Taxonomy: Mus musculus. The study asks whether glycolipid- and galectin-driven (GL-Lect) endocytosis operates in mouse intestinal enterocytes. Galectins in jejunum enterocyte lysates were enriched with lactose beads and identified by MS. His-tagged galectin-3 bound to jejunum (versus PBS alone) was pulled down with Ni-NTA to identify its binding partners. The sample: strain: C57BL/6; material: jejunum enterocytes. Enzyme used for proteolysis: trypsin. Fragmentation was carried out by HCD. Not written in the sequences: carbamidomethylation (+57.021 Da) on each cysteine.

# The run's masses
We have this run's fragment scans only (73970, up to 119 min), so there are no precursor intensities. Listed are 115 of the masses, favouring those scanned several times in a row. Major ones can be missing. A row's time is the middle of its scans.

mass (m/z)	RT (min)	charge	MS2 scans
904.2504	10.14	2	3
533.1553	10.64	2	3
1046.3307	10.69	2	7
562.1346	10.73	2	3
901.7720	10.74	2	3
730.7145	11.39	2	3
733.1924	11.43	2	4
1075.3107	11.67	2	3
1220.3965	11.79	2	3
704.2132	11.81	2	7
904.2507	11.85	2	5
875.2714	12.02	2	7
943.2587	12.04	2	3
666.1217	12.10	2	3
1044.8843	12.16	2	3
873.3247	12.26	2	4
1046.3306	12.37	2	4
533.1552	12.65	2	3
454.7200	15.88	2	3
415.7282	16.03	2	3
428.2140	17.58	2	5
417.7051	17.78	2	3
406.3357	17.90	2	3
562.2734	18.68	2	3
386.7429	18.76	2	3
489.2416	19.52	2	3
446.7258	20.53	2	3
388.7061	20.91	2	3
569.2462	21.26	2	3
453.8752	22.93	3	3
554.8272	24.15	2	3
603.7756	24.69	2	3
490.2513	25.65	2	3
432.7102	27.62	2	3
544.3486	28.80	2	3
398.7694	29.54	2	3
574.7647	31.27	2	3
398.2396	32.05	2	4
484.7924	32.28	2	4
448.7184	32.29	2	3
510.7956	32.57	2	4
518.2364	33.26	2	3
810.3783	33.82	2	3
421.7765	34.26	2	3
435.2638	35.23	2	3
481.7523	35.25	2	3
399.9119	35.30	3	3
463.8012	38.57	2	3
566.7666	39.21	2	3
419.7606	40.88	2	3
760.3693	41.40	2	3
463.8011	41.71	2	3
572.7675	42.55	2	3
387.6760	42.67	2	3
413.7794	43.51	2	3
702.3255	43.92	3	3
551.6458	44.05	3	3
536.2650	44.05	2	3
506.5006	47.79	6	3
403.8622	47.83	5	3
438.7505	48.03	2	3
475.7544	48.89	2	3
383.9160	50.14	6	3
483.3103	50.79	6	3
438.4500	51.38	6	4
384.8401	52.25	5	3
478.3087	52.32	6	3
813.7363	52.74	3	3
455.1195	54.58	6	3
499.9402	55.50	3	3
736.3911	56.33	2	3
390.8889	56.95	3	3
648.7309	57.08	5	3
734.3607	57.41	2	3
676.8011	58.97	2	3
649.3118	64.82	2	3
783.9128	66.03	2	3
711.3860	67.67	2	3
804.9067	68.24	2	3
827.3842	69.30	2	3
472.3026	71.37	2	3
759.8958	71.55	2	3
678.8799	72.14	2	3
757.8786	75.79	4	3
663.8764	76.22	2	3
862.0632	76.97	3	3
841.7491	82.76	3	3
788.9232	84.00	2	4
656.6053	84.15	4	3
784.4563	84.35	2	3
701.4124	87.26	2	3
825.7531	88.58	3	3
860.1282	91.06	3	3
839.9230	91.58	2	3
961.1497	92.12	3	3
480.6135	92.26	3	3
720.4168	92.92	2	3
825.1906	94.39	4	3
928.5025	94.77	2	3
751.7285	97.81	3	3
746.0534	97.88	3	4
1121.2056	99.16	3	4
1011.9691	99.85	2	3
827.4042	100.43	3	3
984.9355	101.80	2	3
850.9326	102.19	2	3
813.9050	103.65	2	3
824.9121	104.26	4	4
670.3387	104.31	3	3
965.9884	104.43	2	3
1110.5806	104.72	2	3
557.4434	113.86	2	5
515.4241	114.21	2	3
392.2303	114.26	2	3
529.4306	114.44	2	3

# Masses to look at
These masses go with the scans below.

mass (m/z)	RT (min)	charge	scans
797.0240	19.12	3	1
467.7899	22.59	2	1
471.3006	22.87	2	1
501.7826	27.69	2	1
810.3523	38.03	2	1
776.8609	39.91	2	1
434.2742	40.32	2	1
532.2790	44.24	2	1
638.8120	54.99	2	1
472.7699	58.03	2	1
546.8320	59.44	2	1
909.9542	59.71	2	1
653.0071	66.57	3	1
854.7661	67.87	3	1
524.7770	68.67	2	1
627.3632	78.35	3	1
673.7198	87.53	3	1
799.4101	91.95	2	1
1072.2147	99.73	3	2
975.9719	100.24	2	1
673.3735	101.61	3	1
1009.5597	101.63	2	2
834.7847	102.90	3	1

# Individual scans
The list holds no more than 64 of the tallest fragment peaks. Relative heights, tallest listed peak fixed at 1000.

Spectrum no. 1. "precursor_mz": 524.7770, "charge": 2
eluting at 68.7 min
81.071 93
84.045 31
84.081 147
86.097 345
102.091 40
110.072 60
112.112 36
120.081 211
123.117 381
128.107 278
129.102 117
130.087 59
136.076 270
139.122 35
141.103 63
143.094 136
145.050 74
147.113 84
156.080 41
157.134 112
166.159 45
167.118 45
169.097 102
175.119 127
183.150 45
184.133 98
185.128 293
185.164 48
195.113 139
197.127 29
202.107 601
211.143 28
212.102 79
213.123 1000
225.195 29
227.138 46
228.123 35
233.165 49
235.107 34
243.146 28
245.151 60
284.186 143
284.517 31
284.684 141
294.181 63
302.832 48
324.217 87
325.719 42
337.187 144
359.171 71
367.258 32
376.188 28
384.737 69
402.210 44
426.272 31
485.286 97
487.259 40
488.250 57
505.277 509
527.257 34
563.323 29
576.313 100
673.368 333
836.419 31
Top hit: unassigned

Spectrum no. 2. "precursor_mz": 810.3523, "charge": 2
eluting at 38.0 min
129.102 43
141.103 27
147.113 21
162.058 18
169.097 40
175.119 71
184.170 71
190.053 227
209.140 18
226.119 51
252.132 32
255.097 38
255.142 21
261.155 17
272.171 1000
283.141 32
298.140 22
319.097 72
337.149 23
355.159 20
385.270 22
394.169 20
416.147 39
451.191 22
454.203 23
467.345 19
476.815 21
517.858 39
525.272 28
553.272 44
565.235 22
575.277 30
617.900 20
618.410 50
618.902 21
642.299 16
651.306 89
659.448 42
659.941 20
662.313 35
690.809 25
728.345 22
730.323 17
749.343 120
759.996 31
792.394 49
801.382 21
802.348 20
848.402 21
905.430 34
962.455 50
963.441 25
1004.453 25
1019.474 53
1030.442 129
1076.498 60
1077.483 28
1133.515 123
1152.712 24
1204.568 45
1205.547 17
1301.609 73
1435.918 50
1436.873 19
Top hit: (+42.01)-M(+15.99)EPAGGGGGVSSSTDPR - firm
Assigned peaks:
y1: 175.119
y2: 272.171
y5: 575.277
y6: 662.313
y7: 749.343
y8: 848.402
y9: 905.430
y10: 962.455
y11: 1019.474
y12: 1076.498
y13: 1133.515
y14: 1204.568
y15: 1301.609
y15 2+: 651.306
b1: 190.053
b2: 319.097
b3: 416.147
y2-NH3: 255.142
y15-H2O 2+: 642.299
b2-CH4SO: 255.097
a1: 162.058
int PA-CO: 141.103
int PA: 169.097
int PAG: 226.119
int PAGG: 283.141
int EPA: 298.140
int EPAG: 355.159

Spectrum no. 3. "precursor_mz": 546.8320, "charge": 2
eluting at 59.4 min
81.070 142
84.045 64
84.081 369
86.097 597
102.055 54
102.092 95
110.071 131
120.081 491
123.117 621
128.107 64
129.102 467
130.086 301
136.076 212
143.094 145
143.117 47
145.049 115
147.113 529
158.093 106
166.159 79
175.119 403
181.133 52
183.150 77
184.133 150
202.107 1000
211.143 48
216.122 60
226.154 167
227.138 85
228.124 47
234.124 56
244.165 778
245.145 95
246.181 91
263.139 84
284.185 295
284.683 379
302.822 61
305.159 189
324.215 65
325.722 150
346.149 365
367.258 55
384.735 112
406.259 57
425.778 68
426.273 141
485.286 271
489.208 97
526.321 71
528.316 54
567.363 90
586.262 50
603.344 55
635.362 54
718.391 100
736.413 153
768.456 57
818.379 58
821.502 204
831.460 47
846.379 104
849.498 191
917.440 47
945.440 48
Top hit: RIAFFTLPK - firm
Assigned peaks:
y1: 147.113
y2: 244.165
b5: 635.362
b6: 736.413
b7: 849.498
y1-H2O: 129.102
y1-NH3: 130.086
y2-H2O: 226.154
y2-NH3: 227.138
a7: 821.502
immonium K-NH3: 84.081
immonium L/I: 86.097
immonium F: 120.081

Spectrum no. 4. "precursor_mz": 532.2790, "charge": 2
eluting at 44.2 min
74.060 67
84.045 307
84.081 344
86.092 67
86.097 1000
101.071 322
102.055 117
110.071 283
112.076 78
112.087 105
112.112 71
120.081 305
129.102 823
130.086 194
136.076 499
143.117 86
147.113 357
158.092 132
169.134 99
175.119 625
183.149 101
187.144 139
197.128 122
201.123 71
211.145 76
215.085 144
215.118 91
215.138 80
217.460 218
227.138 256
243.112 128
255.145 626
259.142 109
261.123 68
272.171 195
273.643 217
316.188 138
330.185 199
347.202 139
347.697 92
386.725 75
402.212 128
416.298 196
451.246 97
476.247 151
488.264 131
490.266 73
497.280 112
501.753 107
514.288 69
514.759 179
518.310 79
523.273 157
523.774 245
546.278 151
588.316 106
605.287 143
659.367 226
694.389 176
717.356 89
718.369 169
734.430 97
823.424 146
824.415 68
Top hit: (+42.01)-RFLEEATR - good
Assigned peaks:
y1: 175.119
y3: 347.202
y4: 476.247
y5: 605.287
y6: 718.369
b4: 588.316
b5: 717.356
y1-NH3: 158.092
y2-NH3: 259.142
p-H2O 2+: 523.273
p-NH3 2+: 523.774
immonium T: 74.060
immonium E-H2O: 84.045
immonium L/I: 86.097
immonium E: 102.055
immonium R-NH3: 112.087
immonium F: 120.081

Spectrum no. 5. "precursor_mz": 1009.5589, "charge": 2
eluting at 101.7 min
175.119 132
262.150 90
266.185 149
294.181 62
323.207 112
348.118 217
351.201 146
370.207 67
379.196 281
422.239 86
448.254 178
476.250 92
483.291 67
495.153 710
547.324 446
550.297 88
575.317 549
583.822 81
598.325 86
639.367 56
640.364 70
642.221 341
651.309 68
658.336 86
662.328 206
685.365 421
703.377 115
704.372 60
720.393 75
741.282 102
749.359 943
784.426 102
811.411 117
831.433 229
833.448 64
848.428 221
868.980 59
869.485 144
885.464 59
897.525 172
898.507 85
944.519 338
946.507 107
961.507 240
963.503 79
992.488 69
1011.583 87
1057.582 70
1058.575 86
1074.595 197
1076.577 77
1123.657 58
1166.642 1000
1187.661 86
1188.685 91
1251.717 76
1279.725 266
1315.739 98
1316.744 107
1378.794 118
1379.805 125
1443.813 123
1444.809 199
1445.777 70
Top hit: (-17.03)-QLGPPVQQIILVSPM(+15.99)GVSR - firm
Assigned peaks:
y1: 175.119
y2: 262.150
y6: 662.328
y7: 749.359
y8: 848.428
y9: 961.507
y10: 1074.595
y12: 1315.739
y16 2+: 868.980
b4: 379.196
b5: 476.250
b6: 575.317
b7: 703.377
b8: 831.433
b9: 944.519
y6-CH4SO: 598.325
y8-CH4SO: 784.426
y13-CH4SO: 1379.805
b7-H2O: 685.365
a4: 351.201
a5: 448.254
a6: 547.324
int PPV: 294.181
int QQI: 370.207
int PPVQ: 422.239
int QQII: 483.291
int PPVQQ: 550.297
y12 13C: 1316.744

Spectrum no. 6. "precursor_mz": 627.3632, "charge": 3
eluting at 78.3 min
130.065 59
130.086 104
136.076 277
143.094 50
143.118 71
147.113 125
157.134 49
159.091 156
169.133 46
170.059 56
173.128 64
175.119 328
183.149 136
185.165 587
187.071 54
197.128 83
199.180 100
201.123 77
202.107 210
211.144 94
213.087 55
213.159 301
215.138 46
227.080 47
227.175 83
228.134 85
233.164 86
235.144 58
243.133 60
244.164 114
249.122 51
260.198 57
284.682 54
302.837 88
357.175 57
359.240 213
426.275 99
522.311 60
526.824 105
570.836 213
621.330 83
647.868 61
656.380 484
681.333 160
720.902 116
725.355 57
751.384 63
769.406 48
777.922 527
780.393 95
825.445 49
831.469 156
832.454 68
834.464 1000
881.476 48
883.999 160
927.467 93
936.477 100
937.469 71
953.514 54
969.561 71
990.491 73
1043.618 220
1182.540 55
Top hit: LVINEPNRLPLFDAIR - firm
Assigned peaks:
y1: 175.119
y3: 359.240
y5: 621.330
y7: 831.469
y11 2+: 656.380
y12 2+: 720.902
y13 2+: 777.922
y14 2+: 834.464
y15 2+: 883.999
b2: 213.159
y11-NH3 2+: 647.868
y13-NH3 2+: 769.406
a2: 185.165
int LP-CO: 183.149
int DA: 187.071
int LP: 211.144
int IN: 228.134
int INE: 357.175

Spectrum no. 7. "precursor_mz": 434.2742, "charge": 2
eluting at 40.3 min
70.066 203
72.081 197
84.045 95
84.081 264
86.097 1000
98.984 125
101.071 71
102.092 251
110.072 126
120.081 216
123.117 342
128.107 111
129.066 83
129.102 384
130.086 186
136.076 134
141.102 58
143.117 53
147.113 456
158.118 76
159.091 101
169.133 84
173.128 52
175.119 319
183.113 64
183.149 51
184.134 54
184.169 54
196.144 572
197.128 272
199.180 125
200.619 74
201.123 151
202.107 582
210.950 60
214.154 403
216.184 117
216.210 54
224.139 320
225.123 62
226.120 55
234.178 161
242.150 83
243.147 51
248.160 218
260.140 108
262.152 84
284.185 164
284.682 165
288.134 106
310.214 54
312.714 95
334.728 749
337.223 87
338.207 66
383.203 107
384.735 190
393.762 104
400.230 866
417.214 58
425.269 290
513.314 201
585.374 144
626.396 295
Top hit: QIIIPQR - good
Assigned peaks:
y1: 175.119
y3: 400.230
y4: 513.314
y5: 626.396
b2: 242.150
y3-NH3: 383.203
b2-H2O: 224.139
b2-NH3: 225.123
b3-H2O: 337.223
b3-NH3: 338.207
a1: 101.071
a2: 214.154
p-H2O 2+: 425.269
immonium P: 70.066
immonium Q-NH3: 84.045
immonium L/I: 86.097

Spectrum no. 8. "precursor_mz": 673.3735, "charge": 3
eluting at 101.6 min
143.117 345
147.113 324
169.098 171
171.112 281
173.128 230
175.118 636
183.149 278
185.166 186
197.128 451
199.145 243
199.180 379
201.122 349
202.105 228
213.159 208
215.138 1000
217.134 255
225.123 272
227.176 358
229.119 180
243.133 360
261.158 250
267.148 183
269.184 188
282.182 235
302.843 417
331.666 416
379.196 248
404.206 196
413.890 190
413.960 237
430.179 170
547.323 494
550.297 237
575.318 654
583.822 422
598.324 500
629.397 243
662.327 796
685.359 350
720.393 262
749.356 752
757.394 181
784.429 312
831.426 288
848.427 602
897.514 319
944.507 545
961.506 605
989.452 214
The same neutral mass as scan 5, at another charge and at about the same time. Shared peaks include that scan's b6, b8, b9, y1, y6, y7, y8 and y9.
Top hit: (-17.03)-QLGPPVQQIILVSPM(+15.99)GVSR - firm
Assigned peaks:
y1: 175.118
y6: 662.327
y6 2+: 331.666
y7: 749.356
y8: 848.427
y9: 961.506
b2: 225.123
b4: 379.196
b6: 575.318
b8: 831.426
b9: 944.507
y6-CH4SO: 598.324
y8-CH4SO: 784.429
y9-CH4SO: 897.514
b7-H2O: 685.359
a2: 197.128
a6: 547.323
int LG-CO: 143.117
int LG: 171.112
int LV-CO: 185.166
int II-CO: 199.180
int LV: 213.159
int II: 227.176
int PPVQQ: 550.297

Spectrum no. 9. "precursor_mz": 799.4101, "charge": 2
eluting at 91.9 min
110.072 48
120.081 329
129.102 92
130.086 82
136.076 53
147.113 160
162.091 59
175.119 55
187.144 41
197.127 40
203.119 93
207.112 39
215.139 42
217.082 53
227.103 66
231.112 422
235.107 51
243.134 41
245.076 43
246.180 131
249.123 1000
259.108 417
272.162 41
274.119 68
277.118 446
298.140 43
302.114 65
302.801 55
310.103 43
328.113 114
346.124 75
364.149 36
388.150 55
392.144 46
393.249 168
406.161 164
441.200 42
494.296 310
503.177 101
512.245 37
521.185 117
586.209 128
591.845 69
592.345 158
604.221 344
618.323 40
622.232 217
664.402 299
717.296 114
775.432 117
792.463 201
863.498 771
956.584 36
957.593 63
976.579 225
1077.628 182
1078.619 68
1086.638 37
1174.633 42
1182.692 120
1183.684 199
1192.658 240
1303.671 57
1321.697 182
Top hit: (+42.01)-SFEDTIAQGITFVK - fair
Assigned peaks:
y1: 147.113
y2: 246.180
y3: 393.249
y4: 494.296
y6: 664.402
y7: 792.463
y8: 863.498
y9: 976.579
y10: 1077.628
y11: 1192.658
y12: 1321.697
b2: 277.118
b3: 406.161
b4: 521.185
b5: 622.232
y1-H2O: 129.102
y1-NH3: 130.086
y7-NH3: 775.432
b2-H2O: 259.108
b3-H2O: 388.150
b4-H2O: 503.177
b5-H2O: 604.221
a2: 249.123
int TI-CO: 187.144
int TI-H2O: 197.127
int TI: 215.139
int DT: 217.082
int ED: 245.076
int GIT: 272.162
int EDT-H2O: 328.113
int EDT: 346.124
int FED: 392.144
immonium F: 120.081

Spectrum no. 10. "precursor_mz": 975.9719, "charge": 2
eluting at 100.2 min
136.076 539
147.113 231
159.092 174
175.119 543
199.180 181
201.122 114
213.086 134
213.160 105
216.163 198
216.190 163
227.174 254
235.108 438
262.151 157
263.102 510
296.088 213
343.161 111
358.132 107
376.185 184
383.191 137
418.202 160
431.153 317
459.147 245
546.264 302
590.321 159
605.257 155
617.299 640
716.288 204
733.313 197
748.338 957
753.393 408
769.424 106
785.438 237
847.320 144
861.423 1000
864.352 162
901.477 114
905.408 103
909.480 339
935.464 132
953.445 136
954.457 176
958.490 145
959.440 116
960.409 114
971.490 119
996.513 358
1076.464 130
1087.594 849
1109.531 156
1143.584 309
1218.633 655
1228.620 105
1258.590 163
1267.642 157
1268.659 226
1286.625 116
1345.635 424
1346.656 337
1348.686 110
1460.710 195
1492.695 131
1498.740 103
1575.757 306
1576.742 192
Top hit: DFIDNQMLLLMAQQDR - firm
Assigned peaks:
y1: 175.119
y3: 418.202
y4: 546.264
y5: 617.299
y6: 748.338
y7: 861.423
y9: 1087.594
y10: 1218.633
y13: 1575.757
b2: 263.102
b3: 376.185
b5: 605.257
b6: 733.313
b7: 864.352
b6-NH3: 716.288
b7-NH3: 847.320
b8-NH3: 960.409
a2: 235.108
int LL-CO: 199.180
int LL: 227.174
int IDN: 343.161
int DNQ: 358.132

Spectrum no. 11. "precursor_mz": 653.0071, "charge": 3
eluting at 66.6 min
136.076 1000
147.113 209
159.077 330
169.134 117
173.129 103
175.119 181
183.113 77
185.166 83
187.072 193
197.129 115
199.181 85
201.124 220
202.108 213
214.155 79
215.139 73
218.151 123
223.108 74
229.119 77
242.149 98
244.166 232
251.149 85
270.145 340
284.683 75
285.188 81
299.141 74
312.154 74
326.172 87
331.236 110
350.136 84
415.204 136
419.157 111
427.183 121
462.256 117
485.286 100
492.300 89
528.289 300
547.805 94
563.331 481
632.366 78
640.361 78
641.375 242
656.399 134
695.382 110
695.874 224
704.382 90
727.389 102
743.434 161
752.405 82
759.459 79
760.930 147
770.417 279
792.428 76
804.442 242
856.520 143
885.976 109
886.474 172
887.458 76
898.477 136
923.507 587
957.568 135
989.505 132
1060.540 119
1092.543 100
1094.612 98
Top hit: DAYSIQGQHTISPLDLAK - firm
Assigned peaks:
y1: 147.113
y2: 218.151
y3: 331.236
y6: 656.399
y7: 743.434
y8: 856.520
y9: 957.568
y10: 1094.612
y12 2+: 640.361
y13 2+: 704.382
y14 2+: 760.930
y15 2+: 804.442
y16 2+: 885.976
b2: 187.072
b3: 350.136
y2-NH3: 201.124
y13-H2O 2+: 695.382
y13-NH3 2+: 695.874
y14-NH3 2+: 752.405
b4-H2O: 419.157
a2: 159.077
int TI-H2O: 197.129
int IQ-CO: 214.155
int TI: 215.139
int LD: 229.119
int IQ: 242.149
int PLD: 326.172
immonium Y: 136.076
y16 2+ 13C: 886.474

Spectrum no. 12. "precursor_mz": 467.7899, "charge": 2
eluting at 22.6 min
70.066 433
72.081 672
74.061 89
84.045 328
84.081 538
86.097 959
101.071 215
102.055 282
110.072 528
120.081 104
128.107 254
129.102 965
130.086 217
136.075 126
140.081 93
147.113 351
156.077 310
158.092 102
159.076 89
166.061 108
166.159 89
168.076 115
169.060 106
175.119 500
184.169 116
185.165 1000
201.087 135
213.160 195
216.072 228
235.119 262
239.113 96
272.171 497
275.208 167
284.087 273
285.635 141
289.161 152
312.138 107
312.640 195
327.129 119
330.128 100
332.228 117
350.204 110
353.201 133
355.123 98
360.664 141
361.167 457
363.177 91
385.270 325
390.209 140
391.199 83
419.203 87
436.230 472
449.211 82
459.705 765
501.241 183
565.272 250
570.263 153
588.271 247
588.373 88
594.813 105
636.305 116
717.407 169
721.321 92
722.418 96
Top hit: LVQYVKGK - fair
Assigned peaks:
y1: 147.113
y3: 332.228
y6: 722.418
b2: 213.160
y1-H2O: 129.102
y1-NH3: 130.086
y6-NH3 2+: 353.201
a2: 185.165
int VQY: 391.199
immonium V: 72.081
immonium Q-NH3: 84.045
immonium K-NH3: 84.081
immonium L/I: 86.097
immonium Q: 101.071
immonium Y: 136.075

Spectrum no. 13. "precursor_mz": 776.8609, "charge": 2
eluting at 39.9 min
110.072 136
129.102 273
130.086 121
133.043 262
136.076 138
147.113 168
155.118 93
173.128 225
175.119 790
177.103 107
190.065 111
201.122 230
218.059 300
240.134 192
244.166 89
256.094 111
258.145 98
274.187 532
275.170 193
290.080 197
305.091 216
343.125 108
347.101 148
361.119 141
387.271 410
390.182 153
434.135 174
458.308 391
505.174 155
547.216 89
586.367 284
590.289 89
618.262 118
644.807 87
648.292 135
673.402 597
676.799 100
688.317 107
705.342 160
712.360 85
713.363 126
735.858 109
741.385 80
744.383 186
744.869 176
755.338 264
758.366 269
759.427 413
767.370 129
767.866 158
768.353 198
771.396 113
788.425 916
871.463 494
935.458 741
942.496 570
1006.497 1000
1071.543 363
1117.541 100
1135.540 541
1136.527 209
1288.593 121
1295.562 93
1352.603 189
Top hit: LSGCEAM(+15.99)DSQALVR - firm
Assigned peaks:
y1: 175.119
y2: 274.187
y3: 387.271
y4: 458.308
y5: 586.367
y6: 673.402
y7: 788.425
y8: 935.458
y9: 1006.497
y10: 1135.540
y11: 1295.562
y11 2+: 648.292
y12: 1352.603
y12 2+: 676.799
b2: 201.122
b3: 258.145
b5: 547.216
y7-NH3: 771.396
y8-CH4SO: 871.463
y9-CH4SO: 942.496
y10-CH4SO: 1071.543
y12-CH4SO: 1288.593
b3-H2O: 240.134
a2: 173.128
int GC-CO: 190.065
int GC: 218.059
int CE: 290.080
int SGC: 305.091
int GCE: 347.101
int CEA: 361.119
int SGCE: 434.135
immonium C(cam): 133.043

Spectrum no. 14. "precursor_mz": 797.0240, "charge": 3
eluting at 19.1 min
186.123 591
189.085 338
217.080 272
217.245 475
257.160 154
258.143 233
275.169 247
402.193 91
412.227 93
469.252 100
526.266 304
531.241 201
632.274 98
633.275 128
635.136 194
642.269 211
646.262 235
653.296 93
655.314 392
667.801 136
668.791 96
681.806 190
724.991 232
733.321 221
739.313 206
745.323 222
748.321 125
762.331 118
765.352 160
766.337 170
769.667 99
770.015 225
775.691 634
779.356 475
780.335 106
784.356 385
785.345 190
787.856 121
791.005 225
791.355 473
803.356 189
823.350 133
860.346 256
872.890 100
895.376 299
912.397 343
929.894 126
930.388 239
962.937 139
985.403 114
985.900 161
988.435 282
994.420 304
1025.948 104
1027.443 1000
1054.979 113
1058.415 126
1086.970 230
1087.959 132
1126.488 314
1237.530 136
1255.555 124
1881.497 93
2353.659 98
Top hit: SEGKEDVDKM(+15.99)QVDQEEGGHQK - firm
Assigned peaks:
y2: 275.169
y3: 412.227
y4: 469.252
y5: 526.266
y6: 655.314
y7: 784.356
y8: 912.397
y9: 1027.443
y10: 1126.488
y13 2+: 765.352
y16 2+: 929.894
y17 2+: 994.420
y19 2+: 1086.970
y19 3+: 724.991
b2: 217.080
b4: 402.193
b5: 531.241
b6: 646.262
b7: 745.323
b8: 860.346
b9: 988.435
b11 2+: 632.274
b12 2+: 681.806
b13 2+: 739.313
b14 2+: 803.356
y2-H2O: 257.160
y2-NH3: 258.143
y7-H2O: 766.337
y8-NH3: 895.376
y11-NH3: 1237.530
y17-NH3 2+: 985.900
y19-CH4SO 2+: 1054.979
a2: 189.085
p-H2O 3+: 791.005
p-NH3 3+: 791.355
int GK: 186.123
y16 2+ 13C: 930.388

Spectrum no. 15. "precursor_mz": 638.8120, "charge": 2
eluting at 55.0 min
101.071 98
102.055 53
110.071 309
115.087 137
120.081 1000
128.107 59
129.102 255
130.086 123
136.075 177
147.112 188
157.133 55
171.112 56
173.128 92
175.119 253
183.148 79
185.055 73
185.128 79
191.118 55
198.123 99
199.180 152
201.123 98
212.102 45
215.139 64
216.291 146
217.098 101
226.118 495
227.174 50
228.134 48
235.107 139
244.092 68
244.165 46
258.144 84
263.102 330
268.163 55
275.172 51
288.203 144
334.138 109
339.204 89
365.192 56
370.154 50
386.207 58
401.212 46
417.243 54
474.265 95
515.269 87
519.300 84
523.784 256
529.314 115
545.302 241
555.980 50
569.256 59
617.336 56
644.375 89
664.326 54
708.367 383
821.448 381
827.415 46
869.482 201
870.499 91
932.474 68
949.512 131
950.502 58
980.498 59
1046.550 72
Top hit: DDPQLYQEIR - firm
Assigned peaks:
y1: 175.119
y2: 288.203
y3: 417.243
y4: 545.302
y5: 708.367
y6: 821.448
y7: 949.512
y8: 1046.550
y8 2+: 523.784
b5: 569.256
y7-NH3: 932.474
y8-NH3 2+: 515.269
int PQL: 339.204
immonium Q: 101.071
immonium E: 102.055
immonium Y: 136.075
Probable co-eluting peptide: FDALTMHVQPQVAAQQK, 3+, precursor 638.00. Ions: y1 147.112, b2 263.102, y2 275.172, b3 334.138, y4 474.265, y6 644.375, y8 869.482

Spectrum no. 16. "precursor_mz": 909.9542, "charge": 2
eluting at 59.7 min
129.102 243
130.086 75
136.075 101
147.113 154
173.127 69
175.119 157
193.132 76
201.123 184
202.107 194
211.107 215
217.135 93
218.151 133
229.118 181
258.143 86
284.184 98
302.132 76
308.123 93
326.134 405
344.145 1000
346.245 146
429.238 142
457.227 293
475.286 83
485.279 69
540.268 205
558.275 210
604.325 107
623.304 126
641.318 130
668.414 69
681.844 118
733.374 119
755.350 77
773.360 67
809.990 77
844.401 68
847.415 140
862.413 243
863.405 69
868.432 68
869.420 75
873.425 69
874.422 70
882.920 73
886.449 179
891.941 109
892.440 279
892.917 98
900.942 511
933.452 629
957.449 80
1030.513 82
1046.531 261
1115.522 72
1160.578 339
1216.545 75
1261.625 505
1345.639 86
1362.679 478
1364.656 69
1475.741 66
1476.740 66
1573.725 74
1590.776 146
Top hit: (+42.01)-VSDLTTNLAEEEEKAK - good
Assigned peaks:
y1: 147.113
y2: 218.151
y3: 346.245
y4: 475.286
y5: 604.325
y6: 733.374
y7: 862.413
y8: 933.452
y9: 1046.531
y10: 1160.578
y11: 1261.625
y12: 1362.679
y12 2+: 681.844
y13: 1475.741
y14: 1590.776
b2: 229.118
b3: 344.145
b4: 457.227
b5: 558.275
b7: 773.360
b8: 886.449
y1-H2O: 129.102
y1-NH3: 130.086
y7-H2O: 844.401
y12-NH3: 1345.639
b2-H2O: 211.107
b3-H2O: 326.134
b5-H2O: 540.268
b6-H2O: 641.318
b7-H2O: 755.350
b8-H2O: 868.432
b8-NH3: 869.420
a2: 201.123
p-H2O 2+: 900.942
int EK: 258.143
y13 13C: 1476.740

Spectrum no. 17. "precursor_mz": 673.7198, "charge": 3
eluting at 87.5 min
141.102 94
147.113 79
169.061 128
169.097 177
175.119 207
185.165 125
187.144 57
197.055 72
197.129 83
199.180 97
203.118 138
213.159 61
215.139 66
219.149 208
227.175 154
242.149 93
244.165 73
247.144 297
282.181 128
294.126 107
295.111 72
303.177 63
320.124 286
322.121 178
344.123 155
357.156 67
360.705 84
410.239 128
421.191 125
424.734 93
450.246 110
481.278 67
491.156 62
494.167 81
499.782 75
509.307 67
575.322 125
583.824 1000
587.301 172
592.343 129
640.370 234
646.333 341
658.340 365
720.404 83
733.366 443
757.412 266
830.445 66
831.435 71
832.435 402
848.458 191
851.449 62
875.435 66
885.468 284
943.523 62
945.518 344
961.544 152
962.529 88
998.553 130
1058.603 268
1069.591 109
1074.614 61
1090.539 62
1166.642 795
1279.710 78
Top hit: QLGPPVQQIILVSPMGVSR - firm
Assigned peaks:
y1: 175.119
y6: 646.333
y7: 733.366
y8: 832.435
y9: 945.518
y10: 1058.603
b2: 242.149
b6: 592.343
b7: 720.404
b8: 848.458
b9: 961.544
b6-NH3: 575.322
b8-H2O: 830.445
b8-NH3: 831.435
b9-H2O: 943.523

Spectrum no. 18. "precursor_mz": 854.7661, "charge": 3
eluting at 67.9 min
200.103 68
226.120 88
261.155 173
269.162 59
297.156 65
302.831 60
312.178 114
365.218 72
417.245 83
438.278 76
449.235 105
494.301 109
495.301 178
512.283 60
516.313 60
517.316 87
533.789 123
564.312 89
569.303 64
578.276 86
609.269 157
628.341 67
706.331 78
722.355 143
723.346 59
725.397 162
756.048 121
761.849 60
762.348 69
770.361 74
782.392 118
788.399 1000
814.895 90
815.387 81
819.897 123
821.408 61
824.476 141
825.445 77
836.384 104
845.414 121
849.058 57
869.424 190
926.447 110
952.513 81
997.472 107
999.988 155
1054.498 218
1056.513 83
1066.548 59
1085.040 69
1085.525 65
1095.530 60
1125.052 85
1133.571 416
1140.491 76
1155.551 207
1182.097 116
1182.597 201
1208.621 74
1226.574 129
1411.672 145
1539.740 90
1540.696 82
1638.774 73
Top hit: AGAPPGLFNVVQGGAATGQFLCHHR - firm
Assigned peaks:
y2: 312.178
y3: 449.235
y4: 609.269
y5: 722.355
y6: 869.424
y7: 997.472
y8: 1054.498
y9: 1155.551
y9 2+: 578.276
y10: 1226.574
y13: 1411.672
y13 2+: 706.331
y14: 1539.740
y14 2+: 770.361
y15: 1638.774
y15 2+: 819.897
y17 2+: 926.447
y18 2+: 999.988
y19 2+: 1056.513
y20 2+: 1085.040
y21 2+: 1133.571
y22 2+: 1182.097
y22 3+: 788.399
b3: 200.103
b4: 297.156
b7: 564.312
b13: 1208.621
y14-NH3 2+: 761.849
y21-NH3 2+: 1125.052
a4: 269.162
int GAP: 226.120
int PPGL: 365.218
int PPGLF: 512.283
int PGLFNV: 628.341
y14-NH3 2+ 13C: 762.348
y22 2+ 13C: 1182.597

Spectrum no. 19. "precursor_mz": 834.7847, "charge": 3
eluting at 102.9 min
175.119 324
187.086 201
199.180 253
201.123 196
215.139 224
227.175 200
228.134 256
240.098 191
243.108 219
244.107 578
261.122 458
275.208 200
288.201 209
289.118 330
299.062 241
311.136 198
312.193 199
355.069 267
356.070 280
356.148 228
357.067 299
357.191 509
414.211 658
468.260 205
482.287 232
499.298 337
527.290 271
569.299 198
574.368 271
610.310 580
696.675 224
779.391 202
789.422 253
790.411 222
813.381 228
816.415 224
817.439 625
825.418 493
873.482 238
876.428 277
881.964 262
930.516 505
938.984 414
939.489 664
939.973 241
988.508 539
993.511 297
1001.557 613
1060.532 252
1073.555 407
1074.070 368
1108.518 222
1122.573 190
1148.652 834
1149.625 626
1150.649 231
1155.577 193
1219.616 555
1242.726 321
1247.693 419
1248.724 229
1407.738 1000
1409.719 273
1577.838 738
Top hit: GLWGLVNNAGICVFAINEWLKK - firm
Assigned peaks:
y2: 275.208
y4: 574.368
y9: 1148.652
y10: 1247.693
y11: 1407.738
y13: 1577.838
y13 2+: 789.422
y15 2+: 881.964
y16 2+: 938.984
y17 2+: 988.508
b3: 357.191
b4: 414.211
b5: 527.290
a5: 499.298
int NAG: 243.108
y16 2+ 13C: 939.489

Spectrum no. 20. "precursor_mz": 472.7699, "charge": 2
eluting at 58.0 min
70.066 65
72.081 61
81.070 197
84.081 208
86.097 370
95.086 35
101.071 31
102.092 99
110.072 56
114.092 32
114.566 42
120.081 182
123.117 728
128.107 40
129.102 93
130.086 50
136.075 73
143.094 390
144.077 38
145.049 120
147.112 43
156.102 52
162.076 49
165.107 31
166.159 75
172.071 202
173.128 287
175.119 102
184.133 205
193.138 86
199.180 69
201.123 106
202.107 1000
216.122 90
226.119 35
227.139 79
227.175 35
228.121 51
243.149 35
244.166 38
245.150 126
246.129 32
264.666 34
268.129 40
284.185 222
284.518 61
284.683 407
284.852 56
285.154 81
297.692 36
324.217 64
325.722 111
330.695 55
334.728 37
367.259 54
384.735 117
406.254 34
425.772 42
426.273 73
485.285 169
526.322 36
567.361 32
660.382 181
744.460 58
Top hit: unassigned

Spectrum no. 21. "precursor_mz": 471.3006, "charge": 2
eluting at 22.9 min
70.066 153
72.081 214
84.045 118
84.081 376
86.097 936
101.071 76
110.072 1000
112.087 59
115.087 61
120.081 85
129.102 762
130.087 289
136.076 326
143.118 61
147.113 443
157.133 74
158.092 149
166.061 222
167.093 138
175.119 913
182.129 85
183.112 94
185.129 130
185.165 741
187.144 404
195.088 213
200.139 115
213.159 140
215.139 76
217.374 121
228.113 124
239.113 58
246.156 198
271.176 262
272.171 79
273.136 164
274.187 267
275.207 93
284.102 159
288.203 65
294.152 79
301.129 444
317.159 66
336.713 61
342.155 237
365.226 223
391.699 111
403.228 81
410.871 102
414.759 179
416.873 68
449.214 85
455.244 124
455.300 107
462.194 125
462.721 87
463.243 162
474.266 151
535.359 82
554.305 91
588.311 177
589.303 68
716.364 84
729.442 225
Top hit: LVGHFIKK - firm
Assigned peaks:
y1: 147.113
y2: 275.207
y4: 535.359
y5 2+: 336.713
y6: 729.442
y6 2+: 365.226
y7 2+: 414.759
b2: 213.159
b5: 554.305
y1-H2O: 129.102
y1-NH3: 130.087
a2: 185.165
int GHF: 342.155
int GHFI: 455.244
immonium V: 72.081
immonium K-NH3: 84.081
immonium L/I: 86.097
immonium H: 110.072
immonium F: 120.081

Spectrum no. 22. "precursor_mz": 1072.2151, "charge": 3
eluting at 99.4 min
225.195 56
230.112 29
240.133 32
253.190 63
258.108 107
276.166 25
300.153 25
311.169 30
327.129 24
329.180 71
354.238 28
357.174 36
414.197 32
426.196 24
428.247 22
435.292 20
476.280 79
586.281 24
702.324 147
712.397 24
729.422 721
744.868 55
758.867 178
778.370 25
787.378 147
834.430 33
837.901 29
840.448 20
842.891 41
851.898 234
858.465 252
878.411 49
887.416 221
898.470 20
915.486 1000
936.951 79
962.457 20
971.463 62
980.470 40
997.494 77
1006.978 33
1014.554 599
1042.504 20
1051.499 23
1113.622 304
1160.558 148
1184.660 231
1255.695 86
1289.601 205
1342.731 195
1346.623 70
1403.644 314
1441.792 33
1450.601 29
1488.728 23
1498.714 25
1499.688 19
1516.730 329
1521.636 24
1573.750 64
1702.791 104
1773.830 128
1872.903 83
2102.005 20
Top hit: unknown

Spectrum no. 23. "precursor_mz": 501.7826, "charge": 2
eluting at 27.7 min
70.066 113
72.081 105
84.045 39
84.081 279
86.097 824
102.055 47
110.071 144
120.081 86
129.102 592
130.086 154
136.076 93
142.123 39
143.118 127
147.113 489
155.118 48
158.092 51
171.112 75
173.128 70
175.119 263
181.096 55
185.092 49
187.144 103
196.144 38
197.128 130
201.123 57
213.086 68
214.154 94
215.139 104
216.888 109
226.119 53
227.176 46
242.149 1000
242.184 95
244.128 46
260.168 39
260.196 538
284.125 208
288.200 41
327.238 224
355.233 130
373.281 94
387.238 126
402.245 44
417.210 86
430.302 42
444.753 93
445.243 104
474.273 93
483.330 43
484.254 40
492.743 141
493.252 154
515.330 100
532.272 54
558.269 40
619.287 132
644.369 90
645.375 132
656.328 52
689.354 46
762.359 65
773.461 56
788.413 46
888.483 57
Top hit: LTVDVDGRK - fair
Assigned peaks:
y1: 147.113
y6: 689.354
y7: 788.413
y8 2+: 445.243
b2: 215.139
y1-H2O: 129.102
y1-NH3: 130.086
b2-H2O: 197.128
a2: 187.144
immonium V: 72.081
immonium K-NH3: 84.081
immonium L/I: 86.097

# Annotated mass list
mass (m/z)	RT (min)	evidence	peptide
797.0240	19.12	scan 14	SEGKEDVDKM(+15.99)QVDQEEGGHQK
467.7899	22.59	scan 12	LVQYVKGK (uncertain)
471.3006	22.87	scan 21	LVGHFIKK
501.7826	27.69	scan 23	LTVDVDGRK (uncertain)
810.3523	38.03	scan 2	(+42.01)-M(+15.99)EPAGGGGGVSSSTDPR
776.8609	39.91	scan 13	LSGCEAM(+15.99)DSQALVR
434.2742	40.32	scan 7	QIIIPQR
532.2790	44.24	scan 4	(+42.01)-RFLEEATR
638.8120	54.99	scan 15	DDPQLYQEIR
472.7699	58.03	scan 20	unlabelled
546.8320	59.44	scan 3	RIAFFTLPK
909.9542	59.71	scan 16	(+42.01)-VSDLTTNLAEEEEKAK
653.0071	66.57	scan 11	DAYSIQGQHTISPLDLAK
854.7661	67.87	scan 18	AGAPPGLFNVVQGGAATGQFLCHHR
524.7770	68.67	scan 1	unlabelled
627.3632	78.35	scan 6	LVINEPNRLPLFDAIR
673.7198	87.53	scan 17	QLGPPVQQIILVSPMGVSR
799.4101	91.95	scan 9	(+42.01)-SFEDTIAQGITFVK (uncertain)
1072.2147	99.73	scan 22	unlabelled
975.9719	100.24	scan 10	DFIDNQMLLLMAQQDR
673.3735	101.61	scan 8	(-17.03)-QLGPPVQQIILVSPM(+15.99)GVSR
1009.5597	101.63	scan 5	(-17.03)-QLGPPVQQIILVSPM(+15.99)GVSR
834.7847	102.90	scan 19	GLWGLVNNAGICVFAINEWLKK